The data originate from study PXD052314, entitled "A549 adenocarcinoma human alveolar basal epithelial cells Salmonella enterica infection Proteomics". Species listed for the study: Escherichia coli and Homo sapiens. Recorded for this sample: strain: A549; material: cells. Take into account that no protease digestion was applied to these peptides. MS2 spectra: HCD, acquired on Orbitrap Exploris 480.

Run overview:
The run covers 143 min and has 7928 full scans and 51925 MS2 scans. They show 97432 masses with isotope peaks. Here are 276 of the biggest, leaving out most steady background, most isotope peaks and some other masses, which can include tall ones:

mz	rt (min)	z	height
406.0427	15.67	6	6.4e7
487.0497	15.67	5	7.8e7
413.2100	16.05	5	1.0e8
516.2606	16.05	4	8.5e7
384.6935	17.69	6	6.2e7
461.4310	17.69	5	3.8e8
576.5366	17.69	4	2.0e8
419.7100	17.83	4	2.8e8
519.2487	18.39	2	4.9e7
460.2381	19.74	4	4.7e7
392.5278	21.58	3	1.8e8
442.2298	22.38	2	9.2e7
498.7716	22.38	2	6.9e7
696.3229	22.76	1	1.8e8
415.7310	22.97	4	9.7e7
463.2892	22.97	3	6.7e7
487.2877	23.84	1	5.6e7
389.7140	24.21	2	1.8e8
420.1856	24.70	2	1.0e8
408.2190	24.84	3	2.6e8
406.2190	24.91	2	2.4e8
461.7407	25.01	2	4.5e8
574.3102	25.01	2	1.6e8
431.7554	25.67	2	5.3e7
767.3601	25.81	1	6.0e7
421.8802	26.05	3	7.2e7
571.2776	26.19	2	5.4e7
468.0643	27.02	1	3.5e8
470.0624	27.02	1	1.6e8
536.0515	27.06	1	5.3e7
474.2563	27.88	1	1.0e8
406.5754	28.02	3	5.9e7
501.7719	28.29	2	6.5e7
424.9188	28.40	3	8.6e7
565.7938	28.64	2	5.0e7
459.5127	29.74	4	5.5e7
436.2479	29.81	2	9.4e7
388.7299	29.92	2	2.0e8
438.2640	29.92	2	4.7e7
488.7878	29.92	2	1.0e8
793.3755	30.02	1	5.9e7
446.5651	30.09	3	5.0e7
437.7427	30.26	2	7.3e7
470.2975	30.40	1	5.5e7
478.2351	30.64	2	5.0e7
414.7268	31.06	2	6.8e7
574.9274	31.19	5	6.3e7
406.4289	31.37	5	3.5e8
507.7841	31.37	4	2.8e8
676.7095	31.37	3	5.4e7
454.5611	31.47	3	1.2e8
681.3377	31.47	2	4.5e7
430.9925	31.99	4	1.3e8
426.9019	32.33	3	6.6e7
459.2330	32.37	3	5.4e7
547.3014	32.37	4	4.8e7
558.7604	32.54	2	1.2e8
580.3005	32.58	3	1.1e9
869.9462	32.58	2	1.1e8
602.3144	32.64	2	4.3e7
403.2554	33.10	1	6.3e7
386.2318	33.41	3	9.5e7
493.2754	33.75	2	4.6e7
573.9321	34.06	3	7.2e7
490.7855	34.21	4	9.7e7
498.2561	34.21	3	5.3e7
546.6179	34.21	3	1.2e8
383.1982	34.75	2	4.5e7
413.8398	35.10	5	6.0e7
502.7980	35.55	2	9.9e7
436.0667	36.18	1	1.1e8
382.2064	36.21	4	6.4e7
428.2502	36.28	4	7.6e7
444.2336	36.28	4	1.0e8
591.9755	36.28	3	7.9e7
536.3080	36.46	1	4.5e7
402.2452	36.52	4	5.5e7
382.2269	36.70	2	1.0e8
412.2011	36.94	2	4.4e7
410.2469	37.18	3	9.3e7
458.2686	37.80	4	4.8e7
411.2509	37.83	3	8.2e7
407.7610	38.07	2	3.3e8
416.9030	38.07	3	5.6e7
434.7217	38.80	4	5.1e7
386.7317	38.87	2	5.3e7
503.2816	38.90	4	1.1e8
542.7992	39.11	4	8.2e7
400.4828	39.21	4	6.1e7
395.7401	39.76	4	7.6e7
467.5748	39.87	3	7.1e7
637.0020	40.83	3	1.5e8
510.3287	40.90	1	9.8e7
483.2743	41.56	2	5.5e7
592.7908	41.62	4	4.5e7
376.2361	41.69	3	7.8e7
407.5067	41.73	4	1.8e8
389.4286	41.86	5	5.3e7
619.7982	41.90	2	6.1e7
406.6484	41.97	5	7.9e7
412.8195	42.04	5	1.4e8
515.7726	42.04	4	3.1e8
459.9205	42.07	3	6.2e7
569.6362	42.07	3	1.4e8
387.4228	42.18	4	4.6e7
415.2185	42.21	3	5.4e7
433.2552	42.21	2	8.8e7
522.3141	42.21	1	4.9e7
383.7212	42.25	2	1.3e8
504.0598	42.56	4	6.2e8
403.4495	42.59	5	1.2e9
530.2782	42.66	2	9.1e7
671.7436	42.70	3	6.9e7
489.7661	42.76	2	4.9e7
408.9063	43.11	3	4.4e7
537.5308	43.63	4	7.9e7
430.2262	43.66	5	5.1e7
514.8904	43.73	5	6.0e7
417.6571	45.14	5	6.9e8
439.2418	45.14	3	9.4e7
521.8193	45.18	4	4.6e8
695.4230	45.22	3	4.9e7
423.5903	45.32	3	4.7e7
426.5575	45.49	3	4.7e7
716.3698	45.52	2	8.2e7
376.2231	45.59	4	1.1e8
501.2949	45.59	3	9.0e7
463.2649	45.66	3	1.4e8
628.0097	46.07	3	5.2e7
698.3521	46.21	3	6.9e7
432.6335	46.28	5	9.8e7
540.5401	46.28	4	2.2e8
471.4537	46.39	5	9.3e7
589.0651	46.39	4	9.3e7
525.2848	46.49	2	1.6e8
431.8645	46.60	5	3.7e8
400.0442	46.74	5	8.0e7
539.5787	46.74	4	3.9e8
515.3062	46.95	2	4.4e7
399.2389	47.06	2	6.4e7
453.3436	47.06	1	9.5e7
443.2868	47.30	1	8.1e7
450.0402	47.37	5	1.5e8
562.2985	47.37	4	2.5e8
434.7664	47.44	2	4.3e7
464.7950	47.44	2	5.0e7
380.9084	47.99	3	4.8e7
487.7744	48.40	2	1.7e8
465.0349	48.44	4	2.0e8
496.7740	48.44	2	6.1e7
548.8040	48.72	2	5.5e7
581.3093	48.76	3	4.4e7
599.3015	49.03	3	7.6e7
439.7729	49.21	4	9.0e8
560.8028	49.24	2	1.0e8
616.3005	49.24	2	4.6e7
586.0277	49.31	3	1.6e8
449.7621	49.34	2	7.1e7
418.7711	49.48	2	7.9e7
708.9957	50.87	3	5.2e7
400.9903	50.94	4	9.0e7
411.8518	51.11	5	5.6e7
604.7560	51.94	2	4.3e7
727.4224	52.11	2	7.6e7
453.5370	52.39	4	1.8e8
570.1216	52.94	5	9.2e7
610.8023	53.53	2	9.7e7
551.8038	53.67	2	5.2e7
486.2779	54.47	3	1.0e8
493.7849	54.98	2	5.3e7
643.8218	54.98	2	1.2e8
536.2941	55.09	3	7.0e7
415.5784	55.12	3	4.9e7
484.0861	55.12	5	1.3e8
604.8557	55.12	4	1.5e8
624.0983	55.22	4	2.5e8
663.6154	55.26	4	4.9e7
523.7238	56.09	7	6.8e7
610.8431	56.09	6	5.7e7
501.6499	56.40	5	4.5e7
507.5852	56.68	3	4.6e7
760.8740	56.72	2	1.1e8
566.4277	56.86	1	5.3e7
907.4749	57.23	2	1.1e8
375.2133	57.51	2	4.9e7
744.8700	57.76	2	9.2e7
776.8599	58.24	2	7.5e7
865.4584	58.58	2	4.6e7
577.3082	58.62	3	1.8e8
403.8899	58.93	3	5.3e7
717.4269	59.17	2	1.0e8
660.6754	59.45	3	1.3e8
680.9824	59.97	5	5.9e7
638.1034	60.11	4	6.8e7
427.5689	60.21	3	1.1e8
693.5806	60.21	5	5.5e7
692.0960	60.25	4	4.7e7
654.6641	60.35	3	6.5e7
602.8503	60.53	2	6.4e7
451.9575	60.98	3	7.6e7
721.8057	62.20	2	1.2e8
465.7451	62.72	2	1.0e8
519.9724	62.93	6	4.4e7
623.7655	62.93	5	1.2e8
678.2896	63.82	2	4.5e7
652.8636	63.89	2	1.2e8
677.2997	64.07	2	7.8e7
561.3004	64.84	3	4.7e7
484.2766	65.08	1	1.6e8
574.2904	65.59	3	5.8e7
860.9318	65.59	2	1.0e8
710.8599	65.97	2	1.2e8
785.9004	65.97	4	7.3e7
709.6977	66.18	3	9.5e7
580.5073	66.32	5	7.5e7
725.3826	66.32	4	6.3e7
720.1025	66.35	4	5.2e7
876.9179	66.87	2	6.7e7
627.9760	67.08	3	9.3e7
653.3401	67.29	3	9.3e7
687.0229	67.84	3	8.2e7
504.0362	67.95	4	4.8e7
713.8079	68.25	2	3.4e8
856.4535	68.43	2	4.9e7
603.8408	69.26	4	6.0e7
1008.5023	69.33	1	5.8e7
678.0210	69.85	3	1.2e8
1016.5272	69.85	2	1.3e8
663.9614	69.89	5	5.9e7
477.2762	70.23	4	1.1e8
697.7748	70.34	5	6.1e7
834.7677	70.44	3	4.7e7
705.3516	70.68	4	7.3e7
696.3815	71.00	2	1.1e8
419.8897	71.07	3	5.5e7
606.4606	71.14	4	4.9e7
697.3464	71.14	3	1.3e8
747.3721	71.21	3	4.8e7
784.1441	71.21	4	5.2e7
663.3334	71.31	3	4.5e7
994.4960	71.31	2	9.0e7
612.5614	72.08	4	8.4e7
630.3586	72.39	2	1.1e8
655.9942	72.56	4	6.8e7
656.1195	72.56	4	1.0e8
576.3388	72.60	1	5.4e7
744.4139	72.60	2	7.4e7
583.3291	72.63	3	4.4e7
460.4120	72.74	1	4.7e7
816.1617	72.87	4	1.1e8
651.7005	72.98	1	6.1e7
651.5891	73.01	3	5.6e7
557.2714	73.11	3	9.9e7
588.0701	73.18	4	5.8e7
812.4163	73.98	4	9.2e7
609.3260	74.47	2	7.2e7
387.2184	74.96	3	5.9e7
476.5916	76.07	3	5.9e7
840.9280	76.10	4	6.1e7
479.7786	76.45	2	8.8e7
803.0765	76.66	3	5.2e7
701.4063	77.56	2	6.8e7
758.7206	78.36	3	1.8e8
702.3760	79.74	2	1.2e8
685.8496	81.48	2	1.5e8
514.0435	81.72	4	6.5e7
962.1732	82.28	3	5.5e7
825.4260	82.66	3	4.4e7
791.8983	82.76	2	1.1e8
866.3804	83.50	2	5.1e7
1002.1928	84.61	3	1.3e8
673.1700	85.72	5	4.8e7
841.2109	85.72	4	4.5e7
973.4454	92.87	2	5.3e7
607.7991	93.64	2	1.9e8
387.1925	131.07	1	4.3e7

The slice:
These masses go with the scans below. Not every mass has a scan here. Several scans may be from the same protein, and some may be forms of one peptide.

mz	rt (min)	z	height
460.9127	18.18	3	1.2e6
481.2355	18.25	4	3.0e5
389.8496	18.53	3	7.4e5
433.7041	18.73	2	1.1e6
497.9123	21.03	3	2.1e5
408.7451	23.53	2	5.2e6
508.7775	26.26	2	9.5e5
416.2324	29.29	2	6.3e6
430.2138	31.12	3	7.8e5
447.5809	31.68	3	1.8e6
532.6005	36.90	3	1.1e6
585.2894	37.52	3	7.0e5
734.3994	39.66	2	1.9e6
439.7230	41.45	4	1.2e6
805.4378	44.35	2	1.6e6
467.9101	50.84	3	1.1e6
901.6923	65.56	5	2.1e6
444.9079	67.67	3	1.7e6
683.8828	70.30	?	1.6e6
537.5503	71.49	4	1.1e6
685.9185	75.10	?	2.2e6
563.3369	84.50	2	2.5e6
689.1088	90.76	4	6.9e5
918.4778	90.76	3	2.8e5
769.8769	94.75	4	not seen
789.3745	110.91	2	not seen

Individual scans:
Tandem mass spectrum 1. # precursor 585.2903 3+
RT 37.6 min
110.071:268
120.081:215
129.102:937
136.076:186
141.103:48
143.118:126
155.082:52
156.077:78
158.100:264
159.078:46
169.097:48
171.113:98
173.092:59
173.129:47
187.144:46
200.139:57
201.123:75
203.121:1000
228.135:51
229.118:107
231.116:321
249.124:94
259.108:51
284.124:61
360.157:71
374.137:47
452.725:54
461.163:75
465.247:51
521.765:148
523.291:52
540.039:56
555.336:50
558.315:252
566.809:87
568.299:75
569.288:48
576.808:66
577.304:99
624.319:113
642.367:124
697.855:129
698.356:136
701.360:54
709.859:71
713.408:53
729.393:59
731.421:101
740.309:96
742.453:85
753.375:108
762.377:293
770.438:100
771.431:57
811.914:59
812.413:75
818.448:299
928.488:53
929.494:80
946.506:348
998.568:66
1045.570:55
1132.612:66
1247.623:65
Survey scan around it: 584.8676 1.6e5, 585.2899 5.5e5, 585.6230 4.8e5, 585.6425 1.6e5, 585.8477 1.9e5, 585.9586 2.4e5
What each peak is: {"imm(F)": 120.081, "y2-H2O": 159.078, "internal-AK": 200.139, "internal-VE-CO": 201.123, "a2": 203.121, "internal-VQ": 228.135, "internal-VE": 229.118, "b2": 231.116, "b3": 360.157, "y9-NH3++": 465.247, "y10++": 523.291, "y11++": 566.809, "y12++": 624.319, "y6-H2O": 642.367, "y13++": 697.855, "y13++ M+1": 698.356, "y7-H2O": 713.408, "y7": 731.421, "y14-H2O++": 753.375, "y14++": 762.377, "y15++": 811.914, "y15++ M+1": 812.413, "y8": 818.448, "y9-H2O": 928.488, "y9-NH3": 929.494, "y9": 946.506, "y10": 1045.570, "y11": 1132.612, "y12": 1247.623}
Sequence: MVEFDSVQSAQRAKAS
Confidence: near certain
Close rivals: nothing close
Source protein: Heterogeneous nuclear ribonucleoprotein L (HNRNPL, P14866)

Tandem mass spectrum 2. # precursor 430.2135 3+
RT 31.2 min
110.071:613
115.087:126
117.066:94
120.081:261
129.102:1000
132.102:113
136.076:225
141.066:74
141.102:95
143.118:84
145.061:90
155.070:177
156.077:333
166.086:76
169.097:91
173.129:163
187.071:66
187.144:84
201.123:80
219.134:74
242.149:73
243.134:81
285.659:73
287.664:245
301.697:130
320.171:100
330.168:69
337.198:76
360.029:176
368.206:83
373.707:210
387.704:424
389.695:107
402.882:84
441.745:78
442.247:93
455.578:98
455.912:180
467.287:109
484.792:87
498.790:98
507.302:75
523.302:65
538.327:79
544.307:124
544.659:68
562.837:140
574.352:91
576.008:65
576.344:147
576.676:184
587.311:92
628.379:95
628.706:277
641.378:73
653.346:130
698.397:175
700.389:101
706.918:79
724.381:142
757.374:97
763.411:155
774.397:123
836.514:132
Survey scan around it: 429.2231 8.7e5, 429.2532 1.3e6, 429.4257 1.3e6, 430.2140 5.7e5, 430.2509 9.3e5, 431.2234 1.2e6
What each peak is: {"imm(H)": 110.071, "imm(Y)": 136.076, "y1": 156.077, "b2": 187.071, "y8++": 441.745}
Sequence: ADGYAVDRAITH
Confidence: very likely
Close rivals: nothing close
Source protein: Heterogeneous nuclear ribonucleoprotein L (HNRNPL, P14866)

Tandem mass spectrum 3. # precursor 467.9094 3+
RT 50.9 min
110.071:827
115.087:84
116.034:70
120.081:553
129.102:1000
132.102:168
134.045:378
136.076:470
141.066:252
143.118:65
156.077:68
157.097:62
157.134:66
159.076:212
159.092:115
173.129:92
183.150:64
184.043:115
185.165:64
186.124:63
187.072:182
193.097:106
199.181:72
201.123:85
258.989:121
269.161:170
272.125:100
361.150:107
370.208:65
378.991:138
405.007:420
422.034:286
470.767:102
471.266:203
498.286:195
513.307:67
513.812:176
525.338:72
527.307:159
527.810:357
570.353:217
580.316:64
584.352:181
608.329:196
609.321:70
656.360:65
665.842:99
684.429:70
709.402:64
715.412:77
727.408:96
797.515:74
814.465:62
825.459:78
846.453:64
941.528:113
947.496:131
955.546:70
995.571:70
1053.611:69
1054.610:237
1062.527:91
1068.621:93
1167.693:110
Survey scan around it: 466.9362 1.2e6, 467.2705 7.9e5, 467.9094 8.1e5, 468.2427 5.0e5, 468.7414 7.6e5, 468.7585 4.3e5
Relative to scan 2, this peptide measures about 113.09 Da heavier. Shared peaks include that scan's b2. Shifted by that mass, divided by the ion's charge: that scan's y1 to 269.161 (y2 here), y8++ to 498.286 (y9++ here).
What each peak is: {"imm(H)": 110.071, "y1": 132.102, "imm(Y)": 136.076, "a2": 159.076, "b2": 187.072, "y2": 269.161, "y3": 370.208, "y9++": 498.286, "y11++": 608.329, "y12++": 665.842, "y7": 825.459, "y9": 995.571}
Sequence: ADGYAVDRAITHL
Confidence: near certain
Close rivals: nothing close
Source protein: Heterogeneous nuclear ribonucleoprotein L (HNRNPL, P14866)

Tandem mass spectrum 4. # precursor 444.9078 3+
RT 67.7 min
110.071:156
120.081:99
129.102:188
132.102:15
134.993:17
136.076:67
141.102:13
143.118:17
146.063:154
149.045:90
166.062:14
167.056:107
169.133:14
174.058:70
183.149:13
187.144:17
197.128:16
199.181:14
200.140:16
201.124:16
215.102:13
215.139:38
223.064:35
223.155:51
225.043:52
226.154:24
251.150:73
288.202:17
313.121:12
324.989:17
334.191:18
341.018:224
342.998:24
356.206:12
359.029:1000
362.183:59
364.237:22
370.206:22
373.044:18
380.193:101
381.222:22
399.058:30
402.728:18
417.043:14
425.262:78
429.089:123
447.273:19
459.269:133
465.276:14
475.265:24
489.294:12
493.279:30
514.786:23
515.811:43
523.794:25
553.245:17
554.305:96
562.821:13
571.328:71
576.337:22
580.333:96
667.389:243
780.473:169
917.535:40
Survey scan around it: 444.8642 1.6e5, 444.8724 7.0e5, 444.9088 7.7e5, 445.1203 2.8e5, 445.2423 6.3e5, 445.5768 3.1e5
What each peak is: {"imm(H)": 110.071, "y1": 132.102, "a1": 146.063, "b1": 174.058, "y2": 288.202, "internal-ELH-H2O": 362.183, "internal-LHI": 364.237, "internal-ELH": 380.193, "y3": 425.262, "y7++": 459.269, "internal-ELHI": 493.279, "y8++": 515.811, "b4": 553.245, "y4": 554.305, "y9-H2O++": 571.328, "y9++": 580.333, "y5": 667.389, "y6": 780.473, "y7": 917.535}
Sequence: [+42.0106]-MELHILEHRL
Confidence: near certain
Close rivals: nothing close
Source protein: Cytosolic arginine sensor for mTORC1 subunit 2 (CASTOR2, A6NHX0)

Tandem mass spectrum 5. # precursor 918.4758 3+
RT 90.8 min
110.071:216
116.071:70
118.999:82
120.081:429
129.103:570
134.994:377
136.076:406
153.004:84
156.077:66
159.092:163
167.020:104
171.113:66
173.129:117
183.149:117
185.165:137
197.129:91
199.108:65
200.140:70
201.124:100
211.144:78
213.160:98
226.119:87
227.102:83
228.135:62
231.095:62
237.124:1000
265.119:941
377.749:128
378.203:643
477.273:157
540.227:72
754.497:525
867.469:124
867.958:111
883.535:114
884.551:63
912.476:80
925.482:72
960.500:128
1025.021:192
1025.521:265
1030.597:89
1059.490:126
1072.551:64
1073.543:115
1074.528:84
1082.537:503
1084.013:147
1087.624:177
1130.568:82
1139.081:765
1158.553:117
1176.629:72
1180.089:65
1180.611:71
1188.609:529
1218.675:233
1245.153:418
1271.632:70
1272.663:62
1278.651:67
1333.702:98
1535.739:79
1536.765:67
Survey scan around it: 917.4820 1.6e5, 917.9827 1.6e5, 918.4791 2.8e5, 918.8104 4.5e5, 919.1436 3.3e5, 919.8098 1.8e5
What each peak is: {"imm(F)": 120.081, "imm(Y)": 136.076, "internal-LV-CO": 185.165, "internal-EP-CO": 199.108, "y3-NH3++": 200.140, "internal-LV": 213.160, "internal-PQ": 226.119, "internal-EP": 227.102, "a2": 237.124, "b2": 265.119, "y6++": 377.749, "b3": 378.203, "b4": 477.273, "y6": 754.497, "y14++": 867.469, "y7": 883.535, "parent-H2O+++": 912.476, "y16++": 960.500, "y17++": 1025.021, "y17++ M+1": 1025.521, "y8": 1030.597, "y18-H2O++": 1073.543, "y18++": 1082.537, "y9": 1087.624, "y19-NH3++": 1130.568, "y19++": 1139.081, "y20-NH3++": 1180.089, "y20++": 1188.609, "y10": 1218.675, "y21++": 1245.153, "y11": 1333.702, "b13": 1535.739}
Sequence: TYLVLDEADRMLDMGFEPQIRKI
Confidence: near certain
Close rivals: nothing close
Source protein: Probable ATP-dependent RNA helicase DDX5 (DDX5, P17844) (or a close relative)

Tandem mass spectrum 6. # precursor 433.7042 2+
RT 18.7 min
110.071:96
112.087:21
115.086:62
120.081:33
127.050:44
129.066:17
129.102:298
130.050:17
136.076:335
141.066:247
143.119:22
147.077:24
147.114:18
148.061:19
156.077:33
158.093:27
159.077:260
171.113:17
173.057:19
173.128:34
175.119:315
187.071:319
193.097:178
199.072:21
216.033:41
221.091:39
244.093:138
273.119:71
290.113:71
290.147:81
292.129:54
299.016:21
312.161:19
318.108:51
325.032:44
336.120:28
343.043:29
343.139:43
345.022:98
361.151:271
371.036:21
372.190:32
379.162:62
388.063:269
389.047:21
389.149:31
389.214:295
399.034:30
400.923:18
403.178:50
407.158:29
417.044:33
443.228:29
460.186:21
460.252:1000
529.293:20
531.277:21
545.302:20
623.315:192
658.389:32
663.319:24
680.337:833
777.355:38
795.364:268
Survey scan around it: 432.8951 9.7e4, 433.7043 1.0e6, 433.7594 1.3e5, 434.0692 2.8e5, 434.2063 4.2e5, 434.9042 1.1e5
Relative to scan 3, this peptide measures about 535.31 Da lighter. Shared peaks include scan 3's b2. Moved by the same mass: scan 3's y7 to 290.147 (y2 here), y9 to 460.252 (y4 here).
What each peak is: {"imm(R-NH3)": 112.087, "imm(Y)": 136.076, "internal-AV-CO": 143.119, "y1-NH3": 158.093, "a2": 159.077, "internal-AV": 171.113, "internal-DG": 173.057, "y1": 175.119, "b2": 187.071, "internal-GY-CO": 193.097, "internal-GY": 221.091, "b3": 244.093, "y2-NH3": 273.119, "y2": 290.147, "internal-GYA": 292.129, "y5++": 312.161, "internal-DGY": 336.120, "y3-NH3": 372.190, "a4": 379.162, "b4-H2O": 389.149, "y3": 389.214, "b4": 407.158, "y4-NH3": 443.228, "b5-H2O": 460.186, "y4": 460.252, "y5": 623.315, "y6": 680.337, "y7-H2O": 777.355, "y7": 795.364}
Sequence: ADGYAVDR
Confidence: near certain
Close rivals: nothing close
Source protein: Heterogeneous nuclear ribonucleoprotein L (HNRNPL, P14866)

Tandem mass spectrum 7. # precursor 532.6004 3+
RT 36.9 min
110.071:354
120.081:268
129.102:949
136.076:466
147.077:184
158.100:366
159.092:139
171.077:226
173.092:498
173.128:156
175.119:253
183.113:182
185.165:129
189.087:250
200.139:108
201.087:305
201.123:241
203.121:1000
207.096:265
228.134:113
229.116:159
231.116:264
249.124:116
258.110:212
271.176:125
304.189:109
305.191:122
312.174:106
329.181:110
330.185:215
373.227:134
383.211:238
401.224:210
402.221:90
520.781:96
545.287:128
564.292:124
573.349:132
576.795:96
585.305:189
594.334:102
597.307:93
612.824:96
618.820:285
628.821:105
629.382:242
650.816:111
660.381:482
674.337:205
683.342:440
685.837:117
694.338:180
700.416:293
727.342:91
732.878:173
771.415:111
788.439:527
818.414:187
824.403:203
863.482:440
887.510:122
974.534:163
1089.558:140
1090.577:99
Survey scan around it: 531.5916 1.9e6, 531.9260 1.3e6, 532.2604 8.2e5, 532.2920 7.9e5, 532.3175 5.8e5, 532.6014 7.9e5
Relative to scan 1, the neutral mass is about 158.07 Da lighter. Shared peaks include scan 1's b2. Shifted by that mass: that scan's y7 to 573.349 (y5 here), y8 to 660.381 (y6 here), y9 to 788.439 (y7 here), y10 to 887.510 (y8 here), y11 to 974.534 (y9 here).
What each peak is: {"imm(F)": 120.081, "y1-H2O": 129.102, "y2-H2O": 200.139, "y2-NH3": 201.123, "a2": 203.121, "b2": 231.116, "y10++": 545.287, "y5": 573.349, "y11++": 618.820, "y6": 660.381, "y12-H2O++": 674.337, "y12++": 683.342, "y13++": 732.878, "y7-NH3": 771.415, "y7": 788.439, "y8": 887.510, "y9": 974.534, "y10": 1089.558}
Sequence: MVEFDSVQSAQRAK
Confidence: near certain
Close rivals: nothing close
Source protein: Heterogeneous nuclear ribonucleoprotein L (HNRNPL, P14866)

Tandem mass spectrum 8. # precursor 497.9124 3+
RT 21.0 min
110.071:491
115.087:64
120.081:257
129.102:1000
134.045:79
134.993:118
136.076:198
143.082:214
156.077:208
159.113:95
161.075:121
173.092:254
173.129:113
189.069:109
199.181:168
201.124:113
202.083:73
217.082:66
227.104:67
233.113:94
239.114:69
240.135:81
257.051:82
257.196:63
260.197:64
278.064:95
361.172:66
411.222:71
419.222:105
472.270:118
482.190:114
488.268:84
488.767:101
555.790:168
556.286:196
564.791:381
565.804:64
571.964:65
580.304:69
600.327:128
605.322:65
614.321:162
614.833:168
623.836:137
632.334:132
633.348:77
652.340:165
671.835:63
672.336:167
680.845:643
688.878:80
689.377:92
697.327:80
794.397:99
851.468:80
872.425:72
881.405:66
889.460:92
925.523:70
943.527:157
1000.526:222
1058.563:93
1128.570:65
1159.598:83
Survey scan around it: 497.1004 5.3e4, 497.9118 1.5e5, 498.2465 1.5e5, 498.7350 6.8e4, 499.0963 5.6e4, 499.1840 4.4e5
What each peak is: {"y1": 134.045, "a2": 161.075, "b2": 189.069, "internal-GGS": 202.083, "y2": 233.113, "y3": 361.172, "y8++": 472.270, "y10++": 580.304, "y12++": 652.340, "y13-H2O++": 671.835, "y13-NH3++": 672.336, "y13++": 680.845, "y8-H2O": 925.523, "y8": 943.527, "y9": 1058.563, "y10": 1159.598}
Sequence: MGGSTDGLRQKQVD
Confidence: near certain
Close rivals: nothing close
Source protein: Protein transport protein Sec31A (SEC31A, O94979)

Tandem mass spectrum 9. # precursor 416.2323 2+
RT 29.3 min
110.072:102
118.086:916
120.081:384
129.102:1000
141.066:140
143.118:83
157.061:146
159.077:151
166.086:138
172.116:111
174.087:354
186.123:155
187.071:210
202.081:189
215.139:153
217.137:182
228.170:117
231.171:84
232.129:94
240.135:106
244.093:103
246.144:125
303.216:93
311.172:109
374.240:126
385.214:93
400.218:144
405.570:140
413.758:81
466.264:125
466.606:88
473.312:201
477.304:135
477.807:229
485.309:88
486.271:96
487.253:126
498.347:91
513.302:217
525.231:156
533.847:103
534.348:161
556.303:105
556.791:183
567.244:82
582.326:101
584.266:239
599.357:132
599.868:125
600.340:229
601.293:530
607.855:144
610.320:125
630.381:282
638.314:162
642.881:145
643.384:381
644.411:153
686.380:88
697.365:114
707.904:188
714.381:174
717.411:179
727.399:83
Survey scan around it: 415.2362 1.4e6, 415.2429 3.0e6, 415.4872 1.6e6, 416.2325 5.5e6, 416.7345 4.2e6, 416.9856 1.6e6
What each peak is: {"y1": 118.086, "a2": 174.087, "b2": 202.081, "y2": 231.171, "internal-GKVD": 400.218, "b5": 486.271, "b6-NH3": 584.266, "b6": 601.293, "y6": 630.381, "a7": 686.380, "b7-NH3": 697.365, "b7": 714.381, "y7": 717.411}
Sequence: NSGKVDIV
Confidence: likely
Close rivals: nothing close

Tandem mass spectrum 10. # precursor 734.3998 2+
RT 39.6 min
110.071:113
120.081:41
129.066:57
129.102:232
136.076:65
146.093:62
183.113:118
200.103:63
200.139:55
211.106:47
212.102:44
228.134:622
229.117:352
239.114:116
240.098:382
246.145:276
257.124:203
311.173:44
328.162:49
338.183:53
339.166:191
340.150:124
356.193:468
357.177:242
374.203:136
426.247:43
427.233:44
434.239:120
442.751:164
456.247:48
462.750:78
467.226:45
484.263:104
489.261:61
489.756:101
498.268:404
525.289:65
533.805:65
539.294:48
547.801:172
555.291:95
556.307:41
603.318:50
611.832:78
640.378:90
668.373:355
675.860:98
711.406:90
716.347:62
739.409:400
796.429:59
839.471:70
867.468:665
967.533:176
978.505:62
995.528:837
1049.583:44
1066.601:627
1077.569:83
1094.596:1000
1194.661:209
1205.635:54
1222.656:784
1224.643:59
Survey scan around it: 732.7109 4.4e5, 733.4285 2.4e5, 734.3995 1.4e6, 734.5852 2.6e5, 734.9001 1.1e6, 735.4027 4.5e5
What each peak is: {"internal-AQ": 200.103, "y2-H2O": 228.134, "y2-NH3": 229.117, "y2": 246.145, "internal-QQ": 257.124, "internal-AQQ": 328.162, "y3-H2O": 356.193, "y3-NH3": 357.177, "y3": 374.203, "b4": 426.247, "internal-AQQV": 427.233, "b8++": 434.239, "y4-NH3": 456.247, "b9-H2O++": 489.261, "b9-NH3++": 489.756, "b9++": 498.268, "b10-NH3++": 539.294, "b10++": 547.801, "b5": 555.291, "b11-NH3++": 603.318, "b11++": 611.832, "a6": 640.378, "b6": 668.373, "b12++": 675.860, "b7": 739.409, "a8": 839.471, "b8": 867.468, "a9": 967.533, "b9-NH3": 978.505, "b9": 995.528, "a10": 1066.601, "b10-NH3": 1077.569, "b10": 1094.596, "a11": 1194.661, "b11-NH3": 1205.635, "b11": 1222.656}
Sequence: APTRELAQQVQQV
Confidence: near certain
Close rivals: nothing close
Source protein: Probable ATP-dependent RNA helicase DDX5 (DDX5, P17844) (or a close relative)

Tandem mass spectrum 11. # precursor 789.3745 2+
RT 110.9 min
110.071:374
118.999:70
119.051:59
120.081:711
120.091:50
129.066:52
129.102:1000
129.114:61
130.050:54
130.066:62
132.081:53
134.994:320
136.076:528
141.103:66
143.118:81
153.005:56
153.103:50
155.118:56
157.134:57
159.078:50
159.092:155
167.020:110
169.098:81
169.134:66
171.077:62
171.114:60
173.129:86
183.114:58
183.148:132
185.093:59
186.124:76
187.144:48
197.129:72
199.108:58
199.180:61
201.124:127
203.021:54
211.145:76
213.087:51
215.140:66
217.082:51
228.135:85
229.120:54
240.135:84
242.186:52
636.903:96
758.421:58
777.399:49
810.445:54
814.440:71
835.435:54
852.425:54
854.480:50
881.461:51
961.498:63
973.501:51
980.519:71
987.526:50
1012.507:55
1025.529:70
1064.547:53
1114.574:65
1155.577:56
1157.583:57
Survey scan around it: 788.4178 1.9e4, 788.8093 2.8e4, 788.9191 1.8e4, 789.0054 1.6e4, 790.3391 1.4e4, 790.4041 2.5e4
What each peak is: none
Sequence: no peptide assigned

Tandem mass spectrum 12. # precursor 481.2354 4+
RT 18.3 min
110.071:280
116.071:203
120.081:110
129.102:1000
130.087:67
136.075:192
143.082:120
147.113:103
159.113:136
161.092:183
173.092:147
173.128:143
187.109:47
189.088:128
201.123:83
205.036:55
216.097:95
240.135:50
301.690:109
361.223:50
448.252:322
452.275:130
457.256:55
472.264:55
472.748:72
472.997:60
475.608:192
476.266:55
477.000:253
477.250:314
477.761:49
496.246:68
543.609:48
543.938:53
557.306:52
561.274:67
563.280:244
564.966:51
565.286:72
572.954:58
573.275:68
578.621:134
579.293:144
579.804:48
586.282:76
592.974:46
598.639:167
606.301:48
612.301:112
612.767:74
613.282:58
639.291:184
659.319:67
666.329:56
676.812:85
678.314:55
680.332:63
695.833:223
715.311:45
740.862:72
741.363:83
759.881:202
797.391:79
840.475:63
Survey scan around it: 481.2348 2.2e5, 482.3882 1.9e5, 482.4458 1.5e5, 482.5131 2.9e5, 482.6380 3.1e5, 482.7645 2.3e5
What each peak is: {"a2": 161.092, "y2-H2O": 187.109, "b2": 189.088, "y3": 361.223, "y4": 448.252, "y5": 563.280, "b16+++": 573.275, "y16+++": 578.621, "b11++": 579.293, "y17+++": 612.301, "y12++": 639.291, "y6": 678.314, "b13++": 680.332, "y13++": 695.833, "y14++": 759.881}
Sequence: STSQKISRPGDSDDSRSV
Confidence: near certain
Close rivals: nothing close
Source protein: Heterogeneous nuclear ribonucleoprotein L (HNRNPL, P14866)

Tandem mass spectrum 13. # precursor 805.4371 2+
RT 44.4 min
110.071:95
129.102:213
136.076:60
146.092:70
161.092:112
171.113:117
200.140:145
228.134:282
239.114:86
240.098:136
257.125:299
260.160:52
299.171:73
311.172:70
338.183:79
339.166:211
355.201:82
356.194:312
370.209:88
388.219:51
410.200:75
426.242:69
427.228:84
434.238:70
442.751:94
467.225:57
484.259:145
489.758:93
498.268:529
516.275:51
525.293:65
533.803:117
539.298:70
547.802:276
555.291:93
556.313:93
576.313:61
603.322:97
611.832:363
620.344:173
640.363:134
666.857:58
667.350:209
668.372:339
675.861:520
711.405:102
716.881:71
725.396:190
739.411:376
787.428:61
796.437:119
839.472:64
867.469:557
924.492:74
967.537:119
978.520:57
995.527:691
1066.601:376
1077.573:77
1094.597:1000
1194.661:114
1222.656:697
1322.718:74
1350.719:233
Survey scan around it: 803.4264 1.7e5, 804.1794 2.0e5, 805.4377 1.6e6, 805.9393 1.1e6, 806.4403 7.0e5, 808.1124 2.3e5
Compared with scan 10, this peptide measures about 142.07 Da heavier. The peaks in common include scan 10's b8++, b9, b9++, b10, b10++, b11, b11++ and b12++. Shifted by that mass: scan 10's y2 to 388.219 (y4 here), y3 to 516.275 (y5 here).
What each peak is: {"y2": 161.092, "internal-VA": 171.113, "internal-QV-CO": 200.140, "internal-QV": 228.134, "internal-QQ": 257.125, "y3": 260.160, "internal-QVA": 299.171, "internal-QQV": 356.194, "b7++": 370.209, "y4": 388.219, "b4": 426.242, "internal-AQQV": 427.228, "b8++": 434.238, "b9-NH3++": 489.758, "b9++": 498.268, "y5": 516.275, "b10++": 547.802, "b5": 555.291, "b11-NH3++": 603.322, "b11++": 611.832, "b12-H2O++": 666.857, "b12-NH3++": 667.350, "b6": 668.372, "b12++": 675.861, "b13-NH3++": 716.881, "b13++": 725.396, "b7": 739.411, "parent-H2O++": 796.437, "a8": 839.472, "b8": 867.469, "a9": 967.537, "b9": 995.527, "a10": 1066.601, "b10-NH3": 1077.573, "b10": 1094.597, "a11": 1194.661, "b11": 1222.656, "y12-H2O": 1322.718, "b12": 1350.719}
Sequence: APTRELAQQVQQVAA
Confidence: near certain
Close rivals: nothing close
Source protein: Probable ATP-dependent RNA helicase DDX5 (DDX5, P17844)

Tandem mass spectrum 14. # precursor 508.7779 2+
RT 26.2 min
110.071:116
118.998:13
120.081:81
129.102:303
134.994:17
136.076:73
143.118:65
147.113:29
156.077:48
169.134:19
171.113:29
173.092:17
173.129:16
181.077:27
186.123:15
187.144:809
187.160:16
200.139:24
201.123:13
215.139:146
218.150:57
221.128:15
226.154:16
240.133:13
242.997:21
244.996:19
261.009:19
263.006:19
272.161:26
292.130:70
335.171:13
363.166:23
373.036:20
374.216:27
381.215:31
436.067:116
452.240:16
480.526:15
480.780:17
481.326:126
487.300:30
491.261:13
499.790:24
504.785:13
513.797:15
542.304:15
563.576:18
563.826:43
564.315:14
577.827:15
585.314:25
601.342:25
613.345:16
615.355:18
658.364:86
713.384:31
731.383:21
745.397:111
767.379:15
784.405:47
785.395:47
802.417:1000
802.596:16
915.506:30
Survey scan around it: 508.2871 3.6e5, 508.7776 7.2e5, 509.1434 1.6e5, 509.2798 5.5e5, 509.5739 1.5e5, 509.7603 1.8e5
What each peak is: {"internal-LG-CO": 143.118, "internal-LG": 171.113, "a2": 187.144, "b2": 215.139, "b3": 272.161, "y3": 374.216, "y4": 487.300, "y5": 601.342, "y6": 658.364, "y7": 745.397, "y8-H2O": 784.405, "y8-NH3": 785.395, "y8": 802.417, "y9": 915.506}
Sequence: TLGSGNLRQA
Confidence: near certain
Close rivals: nothing close
Source protein: MOB kinase activator 1A (MOB1A, Q9H8S9)

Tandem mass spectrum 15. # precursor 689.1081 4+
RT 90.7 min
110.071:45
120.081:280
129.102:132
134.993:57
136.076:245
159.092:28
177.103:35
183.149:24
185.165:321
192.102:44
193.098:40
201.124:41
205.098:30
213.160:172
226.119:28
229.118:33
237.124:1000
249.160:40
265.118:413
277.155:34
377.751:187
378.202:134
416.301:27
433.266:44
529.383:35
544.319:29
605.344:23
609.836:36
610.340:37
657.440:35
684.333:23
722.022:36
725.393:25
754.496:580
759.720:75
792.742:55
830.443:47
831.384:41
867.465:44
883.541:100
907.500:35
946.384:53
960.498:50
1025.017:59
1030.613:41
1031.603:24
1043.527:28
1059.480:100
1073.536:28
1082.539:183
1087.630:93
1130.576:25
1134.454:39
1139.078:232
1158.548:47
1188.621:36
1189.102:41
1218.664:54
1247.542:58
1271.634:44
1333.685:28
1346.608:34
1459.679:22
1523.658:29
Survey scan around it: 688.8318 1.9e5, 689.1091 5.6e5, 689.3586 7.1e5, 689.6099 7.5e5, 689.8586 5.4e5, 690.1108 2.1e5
The same neutral mass as scan 5, in a different charge state and at about the same time. Shared peaks include scan 5's y10, y11, y14++, y16++, y17++, y18++, y19++ and y20++.
What each peak is: {"imm(F)": 120.081, "imm(Y)": 136.076, "internal-GF-CO": 177.103, "internal-LV-CO": 185.165, "internal-LD-CO": 201.124, "internal-GF": 205.098, "internal-LV": 213.160, "internal-PQ": 226.119, "internal-LD": 229.118, "a2": 237.124, "internal-YL-CO": 249.160, "b2": 265.118, "internal-YL": 277.155, "y6++": 377.751, "b3": 378.202, "y3": 416.301, "y7-H2O++": 433.266, "y4": 529.383, "y9++": 544.319, "y10++": 609.836, "y10++ M+1": 610.340, "y5": 657.440, "y18+++": 722.022, "y6": 754.496, "y19+++": 759.720, "y20+++": 792.742, "y21+++": 830.443, "y14++": 867.465, "y7": 883.541, "y16++": 960.498, "y17++": 1025.017, "y8": 1030.613, "y18-H2O++": 1073.536, "y18++": 1082.539, "y9": 1087.630, "y19-NH3++": 1130.576, "y19++": 1139.078, "y20++": 1188.621, "y10": 1218.664, "y11": 1333.685}
Sequence: TYLVLDEADRMLDMGFEPQIRKI
Confidence: near certain
Close rivals: nothing close
Source protein: Probable ATP-dependent RNA helicase DDX5 (DDX5, P17844) (or a close relative)

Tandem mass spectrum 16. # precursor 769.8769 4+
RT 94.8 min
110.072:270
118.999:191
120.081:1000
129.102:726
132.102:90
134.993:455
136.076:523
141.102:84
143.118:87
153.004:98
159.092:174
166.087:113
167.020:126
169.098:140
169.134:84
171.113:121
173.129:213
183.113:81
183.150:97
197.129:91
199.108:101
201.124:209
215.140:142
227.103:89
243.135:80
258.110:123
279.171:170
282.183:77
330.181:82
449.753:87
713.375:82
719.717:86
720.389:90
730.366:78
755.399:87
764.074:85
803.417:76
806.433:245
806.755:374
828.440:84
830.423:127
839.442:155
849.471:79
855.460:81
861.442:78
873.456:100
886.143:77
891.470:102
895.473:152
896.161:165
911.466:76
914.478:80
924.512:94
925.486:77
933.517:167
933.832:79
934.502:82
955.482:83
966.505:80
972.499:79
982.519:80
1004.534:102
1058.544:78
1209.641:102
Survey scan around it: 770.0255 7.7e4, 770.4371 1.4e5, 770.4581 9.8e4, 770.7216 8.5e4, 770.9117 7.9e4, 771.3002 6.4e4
What each peak is: none
Sequence: no peptide assigned

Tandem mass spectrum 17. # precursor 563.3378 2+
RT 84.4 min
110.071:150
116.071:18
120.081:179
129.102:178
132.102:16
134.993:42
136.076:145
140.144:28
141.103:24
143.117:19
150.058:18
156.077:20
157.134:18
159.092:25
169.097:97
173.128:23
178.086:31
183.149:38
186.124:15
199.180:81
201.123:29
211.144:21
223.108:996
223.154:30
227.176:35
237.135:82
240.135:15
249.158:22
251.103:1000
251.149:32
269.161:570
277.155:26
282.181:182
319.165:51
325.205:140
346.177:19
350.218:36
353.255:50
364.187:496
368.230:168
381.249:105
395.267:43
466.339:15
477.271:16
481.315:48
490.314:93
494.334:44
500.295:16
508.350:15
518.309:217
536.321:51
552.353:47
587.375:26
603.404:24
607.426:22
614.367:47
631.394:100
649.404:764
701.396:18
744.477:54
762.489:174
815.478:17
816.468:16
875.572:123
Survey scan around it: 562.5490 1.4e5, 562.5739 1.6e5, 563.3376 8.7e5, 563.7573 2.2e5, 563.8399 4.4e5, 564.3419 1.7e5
What each peak is: {"imm(H)": 110.071, "y1": 132.102, "imm(Y)": 136.076, "internal-PA-CO": 141.103, "internal-PA": 169.097, "internal-LP-CO": 183.149, "internal-LL-CO": 199.180, "internal-LP": 211.144, "a2": 223.108, "internal-LL": 227.176, "internal-VH": 237.135, "internal-YL-CO": 249.158, "b2": 251.103, "y2-H2O": 251.149, "y2": 269.161, "internal-YL": 277.155, "internal-LPA": 282.181, "y6++": 325.205, "b3-H2O": 346.177, "y3-H2O": 350.218, "b3": 364.187, "y3": 368.230, "internal-PAIV": 381.249, "internal-LLPA": 395.267, "b4": 477.271, "y4": 481.315, "internal-PAIVH": 518.309, "y5": 552.353, "y6": 649.404, "y7": 762.489, "y8": 875.572}
Sequence: SYLLPAIVHI
Confidence: near certain
Close rivals: nothing close
Source protein: Probable ATP-dependent RNA helicase DDX5 (DDX5, P17844)

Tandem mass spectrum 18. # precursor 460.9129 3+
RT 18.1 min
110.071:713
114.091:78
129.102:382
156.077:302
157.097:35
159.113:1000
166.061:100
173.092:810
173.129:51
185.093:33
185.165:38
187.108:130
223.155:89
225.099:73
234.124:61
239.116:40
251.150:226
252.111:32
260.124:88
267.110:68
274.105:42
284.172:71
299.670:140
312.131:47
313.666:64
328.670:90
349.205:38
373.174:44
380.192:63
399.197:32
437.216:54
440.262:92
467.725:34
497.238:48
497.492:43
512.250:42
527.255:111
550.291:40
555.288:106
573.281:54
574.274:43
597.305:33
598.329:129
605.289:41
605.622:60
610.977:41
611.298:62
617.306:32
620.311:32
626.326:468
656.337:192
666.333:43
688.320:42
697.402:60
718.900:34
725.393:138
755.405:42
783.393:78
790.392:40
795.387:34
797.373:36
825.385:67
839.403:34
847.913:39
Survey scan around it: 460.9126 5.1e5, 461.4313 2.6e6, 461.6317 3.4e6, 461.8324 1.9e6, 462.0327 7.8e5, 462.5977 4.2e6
What each peak is: {"imm(H)": 110.071, "y1": 156.077, "a2": 185.093, "internal-TDG": 274.105, "y2": 284.172, "b6++": 313.666, "y6++": 328.670, "internal-VTDG": 373.174, "y4": 440.262, "b5": 527.255, "y5": 555.288, "a6": 598.329, "b6": 626.326, "y6": 656.337, "a7": 697.402, "b7": 725.393, "y7": 755.405}
Sequence: PDRTGVVTDGVKH
Confidence: near certain
Close rivals: nothing close
Source protein: Electron transfer flavoprotein subunit beta (ETFB, P38117)

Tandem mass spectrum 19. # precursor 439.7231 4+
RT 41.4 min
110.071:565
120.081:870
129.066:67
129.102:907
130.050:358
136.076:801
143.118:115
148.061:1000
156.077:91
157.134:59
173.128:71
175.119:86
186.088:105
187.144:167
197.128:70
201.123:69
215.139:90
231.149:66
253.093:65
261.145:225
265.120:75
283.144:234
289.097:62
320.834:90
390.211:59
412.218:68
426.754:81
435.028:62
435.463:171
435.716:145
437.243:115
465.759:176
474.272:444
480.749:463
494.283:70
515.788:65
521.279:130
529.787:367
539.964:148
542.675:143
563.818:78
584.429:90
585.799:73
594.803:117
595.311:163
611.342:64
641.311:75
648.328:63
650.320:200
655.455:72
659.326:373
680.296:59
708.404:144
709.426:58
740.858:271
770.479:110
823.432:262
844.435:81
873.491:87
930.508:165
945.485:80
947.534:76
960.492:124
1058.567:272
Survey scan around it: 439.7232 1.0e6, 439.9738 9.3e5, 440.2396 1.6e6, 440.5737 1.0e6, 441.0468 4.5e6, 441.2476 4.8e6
What each peak is: {"imm(H)": 110.071, "imm(F)": 120.081, "imm(Y)": 136.076, "internal-HD": 253.093, "y7+++": 320.834, "y6++": 412.218, "parent-NH3++++": 435.463, "parent-NH3++++ M+1": 435.716, "y7++": 480.749, "y8-H2O++": 521.279, "y9-H2O++": 585.799, "y9++": 594.803, "y10-H2O++": 650.320, "y10++": 659.326, "b5-NH3": 680.296, "y5": 708.404, "y11++": 740.858, "y6": 823.432, "y7": 960.492}
Sequence: KFYEEVHDLERKY
Confidence: near certain
Close rivals: nothing close
Source protein: Nucleosome assembly protein 1-like 4 (NAP1L4, Q99733) (or a close relative)
Further peaks fit a co-eluting peptide: KKITIADCGQLE (3+), giving y1 148.061, y2 261.145, b7 770.479, b8 873.491, b9 930.508, b10 1058.567

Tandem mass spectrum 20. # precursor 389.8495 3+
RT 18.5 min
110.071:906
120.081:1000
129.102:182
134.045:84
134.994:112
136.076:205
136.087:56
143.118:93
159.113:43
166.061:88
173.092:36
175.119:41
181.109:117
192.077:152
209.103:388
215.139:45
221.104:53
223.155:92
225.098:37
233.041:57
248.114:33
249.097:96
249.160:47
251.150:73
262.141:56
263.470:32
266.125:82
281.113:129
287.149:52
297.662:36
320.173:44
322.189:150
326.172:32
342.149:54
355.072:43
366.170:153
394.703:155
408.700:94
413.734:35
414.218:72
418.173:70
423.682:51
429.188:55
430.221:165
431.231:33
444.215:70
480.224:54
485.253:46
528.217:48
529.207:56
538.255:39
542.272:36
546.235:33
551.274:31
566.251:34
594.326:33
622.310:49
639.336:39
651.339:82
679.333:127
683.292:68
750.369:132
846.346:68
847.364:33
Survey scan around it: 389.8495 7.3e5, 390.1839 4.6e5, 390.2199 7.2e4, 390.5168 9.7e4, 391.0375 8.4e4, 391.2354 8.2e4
What each peak is: {"imm(H)": 110.071, "imm(F)": 120.081, "y1": 134.045, "imm(Y)": 136.076, "a2": 181.109, "b2": 209.103, "internal-HI-CO": 223.155, "internal-HI": 251.150, "internal-HQ": 266.125, "y2": 281.113, "b3": 322.189, "y5++": 342.149, "y8+++": 366.170, "internal-HIY": 414.218, "y3": 418.173, "y6++": 423.682, "internal-YHQ": 429.188, "b7++": 444.215, "y7++": 480.224, "b4": 485.253, "y4-H2O": 528.217, "y4-NH3": 529.207, "internal-IYHQ": 542.272, "y4": 546.235, "internal-HIYH": 551.274, "internal-YHQH": 566.251, "b5": 622.310, "y5": 683.292, "b6": 750.369, "y6": 846.346}
Sequence: AHIYHQHFD
Confidence: near certain
Close rivals: nothing close
Source protein: MOB kinase activator 1A (MOB1A, Q9H8S9) (or a close relative)

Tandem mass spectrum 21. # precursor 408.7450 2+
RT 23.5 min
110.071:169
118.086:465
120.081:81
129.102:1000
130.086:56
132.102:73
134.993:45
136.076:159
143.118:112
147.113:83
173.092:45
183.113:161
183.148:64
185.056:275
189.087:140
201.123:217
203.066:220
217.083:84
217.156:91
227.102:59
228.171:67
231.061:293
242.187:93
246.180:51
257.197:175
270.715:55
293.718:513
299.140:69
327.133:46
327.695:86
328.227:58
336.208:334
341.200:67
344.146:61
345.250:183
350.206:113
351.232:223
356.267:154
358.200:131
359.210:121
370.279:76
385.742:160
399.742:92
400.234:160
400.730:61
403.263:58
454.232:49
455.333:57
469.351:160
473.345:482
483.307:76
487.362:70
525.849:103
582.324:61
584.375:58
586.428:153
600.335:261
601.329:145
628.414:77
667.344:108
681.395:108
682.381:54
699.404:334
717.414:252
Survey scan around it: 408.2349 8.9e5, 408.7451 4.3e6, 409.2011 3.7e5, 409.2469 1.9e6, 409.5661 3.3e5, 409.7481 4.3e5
What each peak is: {"y1": 118.086, "a2": 203.066, "y2": 217.156, "internal-KV": 228.171, "b2": 231.061, "internal-IK": 242.187, "internal-KK": 257.197, "y5++": 293.718, "y3-NH3": 328.227, "b6-H2O++": 341.200, "b3": 344.146, "y3": 345.250, "b6++": 350.206, "y6++": 351.232, "internal-KKV": 356.267, "internal-IKK": 370.279, "parent-H2O++": 399.742, "parent-NH3++": 400.234, "b4-H2O": 454.232, "y4-H2O": 455.333, "internal-IKKV": 469.351, "y4": 473.345, "b5-H2O": 582.324, "y5": 586.428, "b5": 600.335, "b6-H2O": 681.395, "b6-NH3": 682.381, "b6": 699.404}
Sequence: DDIKKVV
Confidence: very likely
Close rivals: nothing close

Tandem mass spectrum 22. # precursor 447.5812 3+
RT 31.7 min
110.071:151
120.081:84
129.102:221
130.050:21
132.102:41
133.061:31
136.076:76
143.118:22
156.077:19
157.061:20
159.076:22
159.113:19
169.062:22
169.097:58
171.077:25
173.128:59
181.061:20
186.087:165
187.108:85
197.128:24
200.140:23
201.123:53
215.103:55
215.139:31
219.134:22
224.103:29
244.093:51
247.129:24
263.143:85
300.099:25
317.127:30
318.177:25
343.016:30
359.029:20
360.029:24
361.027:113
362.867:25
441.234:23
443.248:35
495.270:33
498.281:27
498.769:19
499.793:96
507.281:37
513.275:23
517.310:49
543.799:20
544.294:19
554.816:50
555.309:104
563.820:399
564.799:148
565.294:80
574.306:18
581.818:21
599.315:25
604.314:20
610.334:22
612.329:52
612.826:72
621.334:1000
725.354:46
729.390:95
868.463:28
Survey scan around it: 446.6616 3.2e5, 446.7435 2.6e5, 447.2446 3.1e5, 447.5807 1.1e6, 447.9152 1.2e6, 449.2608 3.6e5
What each peak is: {"y1": 132.102, "a2": 187.108, "b2": 215.103, "y2-H2O": 215.139, "internal-DQ": 244.093, "y7++": 443.248, "y8++": 499.793, "internal-DQIR": 513.275, "y4": 517.310, "y9-H2O++": 554.816, "y9-NH3++": 555.309, "y9++": 563.820, "y10-H2O++": 612.329, "y10-NH3++": 612.826, "y10++": 621.334, "y6": 729.390, "y7-NH3": 868.463}
Sequence: VDQIRPDRQTL
Confidence: near certain
Close rivals: nothing close
Source protein: Probable ATP-dependent RNA helicase DDX5 (DDX5, P17844) (or a close relative)

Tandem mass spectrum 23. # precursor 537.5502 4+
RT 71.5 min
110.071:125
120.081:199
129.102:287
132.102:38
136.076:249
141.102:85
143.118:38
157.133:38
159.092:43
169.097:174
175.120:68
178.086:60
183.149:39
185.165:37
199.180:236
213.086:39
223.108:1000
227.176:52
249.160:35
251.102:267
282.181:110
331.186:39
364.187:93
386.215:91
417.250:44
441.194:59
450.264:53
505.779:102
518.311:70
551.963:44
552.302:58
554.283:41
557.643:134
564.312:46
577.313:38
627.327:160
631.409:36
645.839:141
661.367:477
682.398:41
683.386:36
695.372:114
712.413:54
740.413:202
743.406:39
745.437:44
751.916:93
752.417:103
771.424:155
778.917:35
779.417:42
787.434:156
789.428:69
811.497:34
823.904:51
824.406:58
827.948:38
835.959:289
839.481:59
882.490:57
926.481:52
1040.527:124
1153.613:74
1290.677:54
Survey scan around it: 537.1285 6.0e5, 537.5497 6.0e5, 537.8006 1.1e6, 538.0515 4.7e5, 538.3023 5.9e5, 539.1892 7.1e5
Relative to scan 17, this peptide measures about 1021.51 Da heavier. Recurring here: scan 17's b2 and b3. Moved by the same mass, divided by the ion's charge: scan 17's y1 to 1153.613 (y9 here), y2 to 1290.677 (y10 here), y6++ to 835.959 (y14++ here).
What each peak is: {"imm(H)": 110.071, "imm(F)": 120.081, "imm(Y)": 136.076, "internal-PA-CO": 141.102, "internal-PA": 169.097, "y1": 175.120, "internal-LL-CO": 199.180, "a2": 223.108, "internal-LL": 227.176, "b2": 251.102, "internal-LPA": 282.181, "y5++": 331.186, "b3": 364.187, "y6-H2O++": 386.215, "y3": 417.250, "internal-PAIVH": 518.311, "y14+++": 557.643, "y4": 564.312, "y9++": 577.313, "y10++": 645.839, "y5": 661.367, "y11++": 695.372, "y12-NH3++": 743.406, "y12++": 751.916, "y12++ M+1": 752.417, "y6-H2O": 771.424, "y13-NH3++": 778.917, "y13-NH3++ M+1": 779.417, "y13++": 787.434, "y6": 789.428, "y14++": 835.959, "y7": 926.481, "y8": 1040.527, "y9": 1153.613, "y10": 1290.677}
Sequence: SYLLPAIVHINHQPFLER
Confidence: near certain
Close rivals: nothing close
Source protein: Probable ATP-dependent RNA helicase DDX5 (DDX5, P17844)

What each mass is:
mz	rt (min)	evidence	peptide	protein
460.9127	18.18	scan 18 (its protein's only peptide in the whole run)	PDRTGVVTDGVKH	ETFB (rests on one peptide)
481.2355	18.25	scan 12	STSQKISRPGDSDDSRSV	HNRNPL
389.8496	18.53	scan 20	AHIYHQHFD	MOB1A (or a close relative)
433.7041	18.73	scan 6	ADGYAVDR	HNRNPL
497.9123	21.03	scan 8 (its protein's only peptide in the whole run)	MGGSTDGLRQKQVD	SEC31A (rests on one peptide)
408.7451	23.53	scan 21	DDIKKVV	-
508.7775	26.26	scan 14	TLGSGNLRQA	MOB1A
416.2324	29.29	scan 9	NSGKVDIV (uncertain)	-
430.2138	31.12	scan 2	ADGYAVDRAITH	HNRNPL
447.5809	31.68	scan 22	VDQIRPDRQTL	DDX5 (or a close relative)
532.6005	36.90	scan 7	MVEFDSVQSAQRAK	HNRNPL
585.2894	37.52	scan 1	MVEFDSVQSAQRAKAS	HNRNPL
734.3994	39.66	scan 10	APTRELAQQVQQV	DDX5 (or a close relative)
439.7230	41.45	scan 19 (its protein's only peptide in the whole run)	KFYEEVHDLERKY	NAP1L4 (or a close relative) (rests on one peptide)
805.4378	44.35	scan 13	APTRELAQQVQQVAA	DDX5
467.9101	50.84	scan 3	ADGYAVDRAITHL	HNRNPL
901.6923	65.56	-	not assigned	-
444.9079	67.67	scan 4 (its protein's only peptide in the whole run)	[+42.0106]-MELHILEHRL	CASTOR2 (rests on one peptide)
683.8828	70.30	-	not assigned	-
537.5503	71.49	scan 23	SYLLPAIVHINHQPFLER	DDX5
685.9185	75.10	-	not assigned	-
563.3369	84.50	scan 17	SYLLPAIVHI	DDX5
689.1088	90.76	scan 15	TYLVLDEADRMLDMGFEPQIRKI	DDX5 (or a close relative)
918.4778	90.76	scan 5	TYLVLDEADRMLDMGFEPQIRKI	DDX5 (or a close relative)
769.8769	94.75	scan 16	not assigned	-
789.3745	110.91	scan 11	not assigned	-

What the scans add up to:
- Scans 1, 2, 3, 6, 7 and 12: 6 peptides of Heterogeneous nuclear ribonucleoprotein L (HNRNPL, P14866). These scans cover residues 174-191, 235-250 and 427-439 of its 589 residues.
- Scans 5, 10, 13, 15, 17, 22 and 23: 6 peptides of Probable ATP-dependent RNA helicase DDX5 (DDX5, P17844). These scans cover residues 147-164, 174-188 and 243-276 of its 614 residues. 3 of the peptides could also come from a close relative.
- Scans 14 and 20: 2 peptides of MOB kinase activator 1A (MOB1A, Q9H8S9). These scans cover residues 35-44 and 160-168 of its 216 residues. 1 of the peptides could also come from a close relative.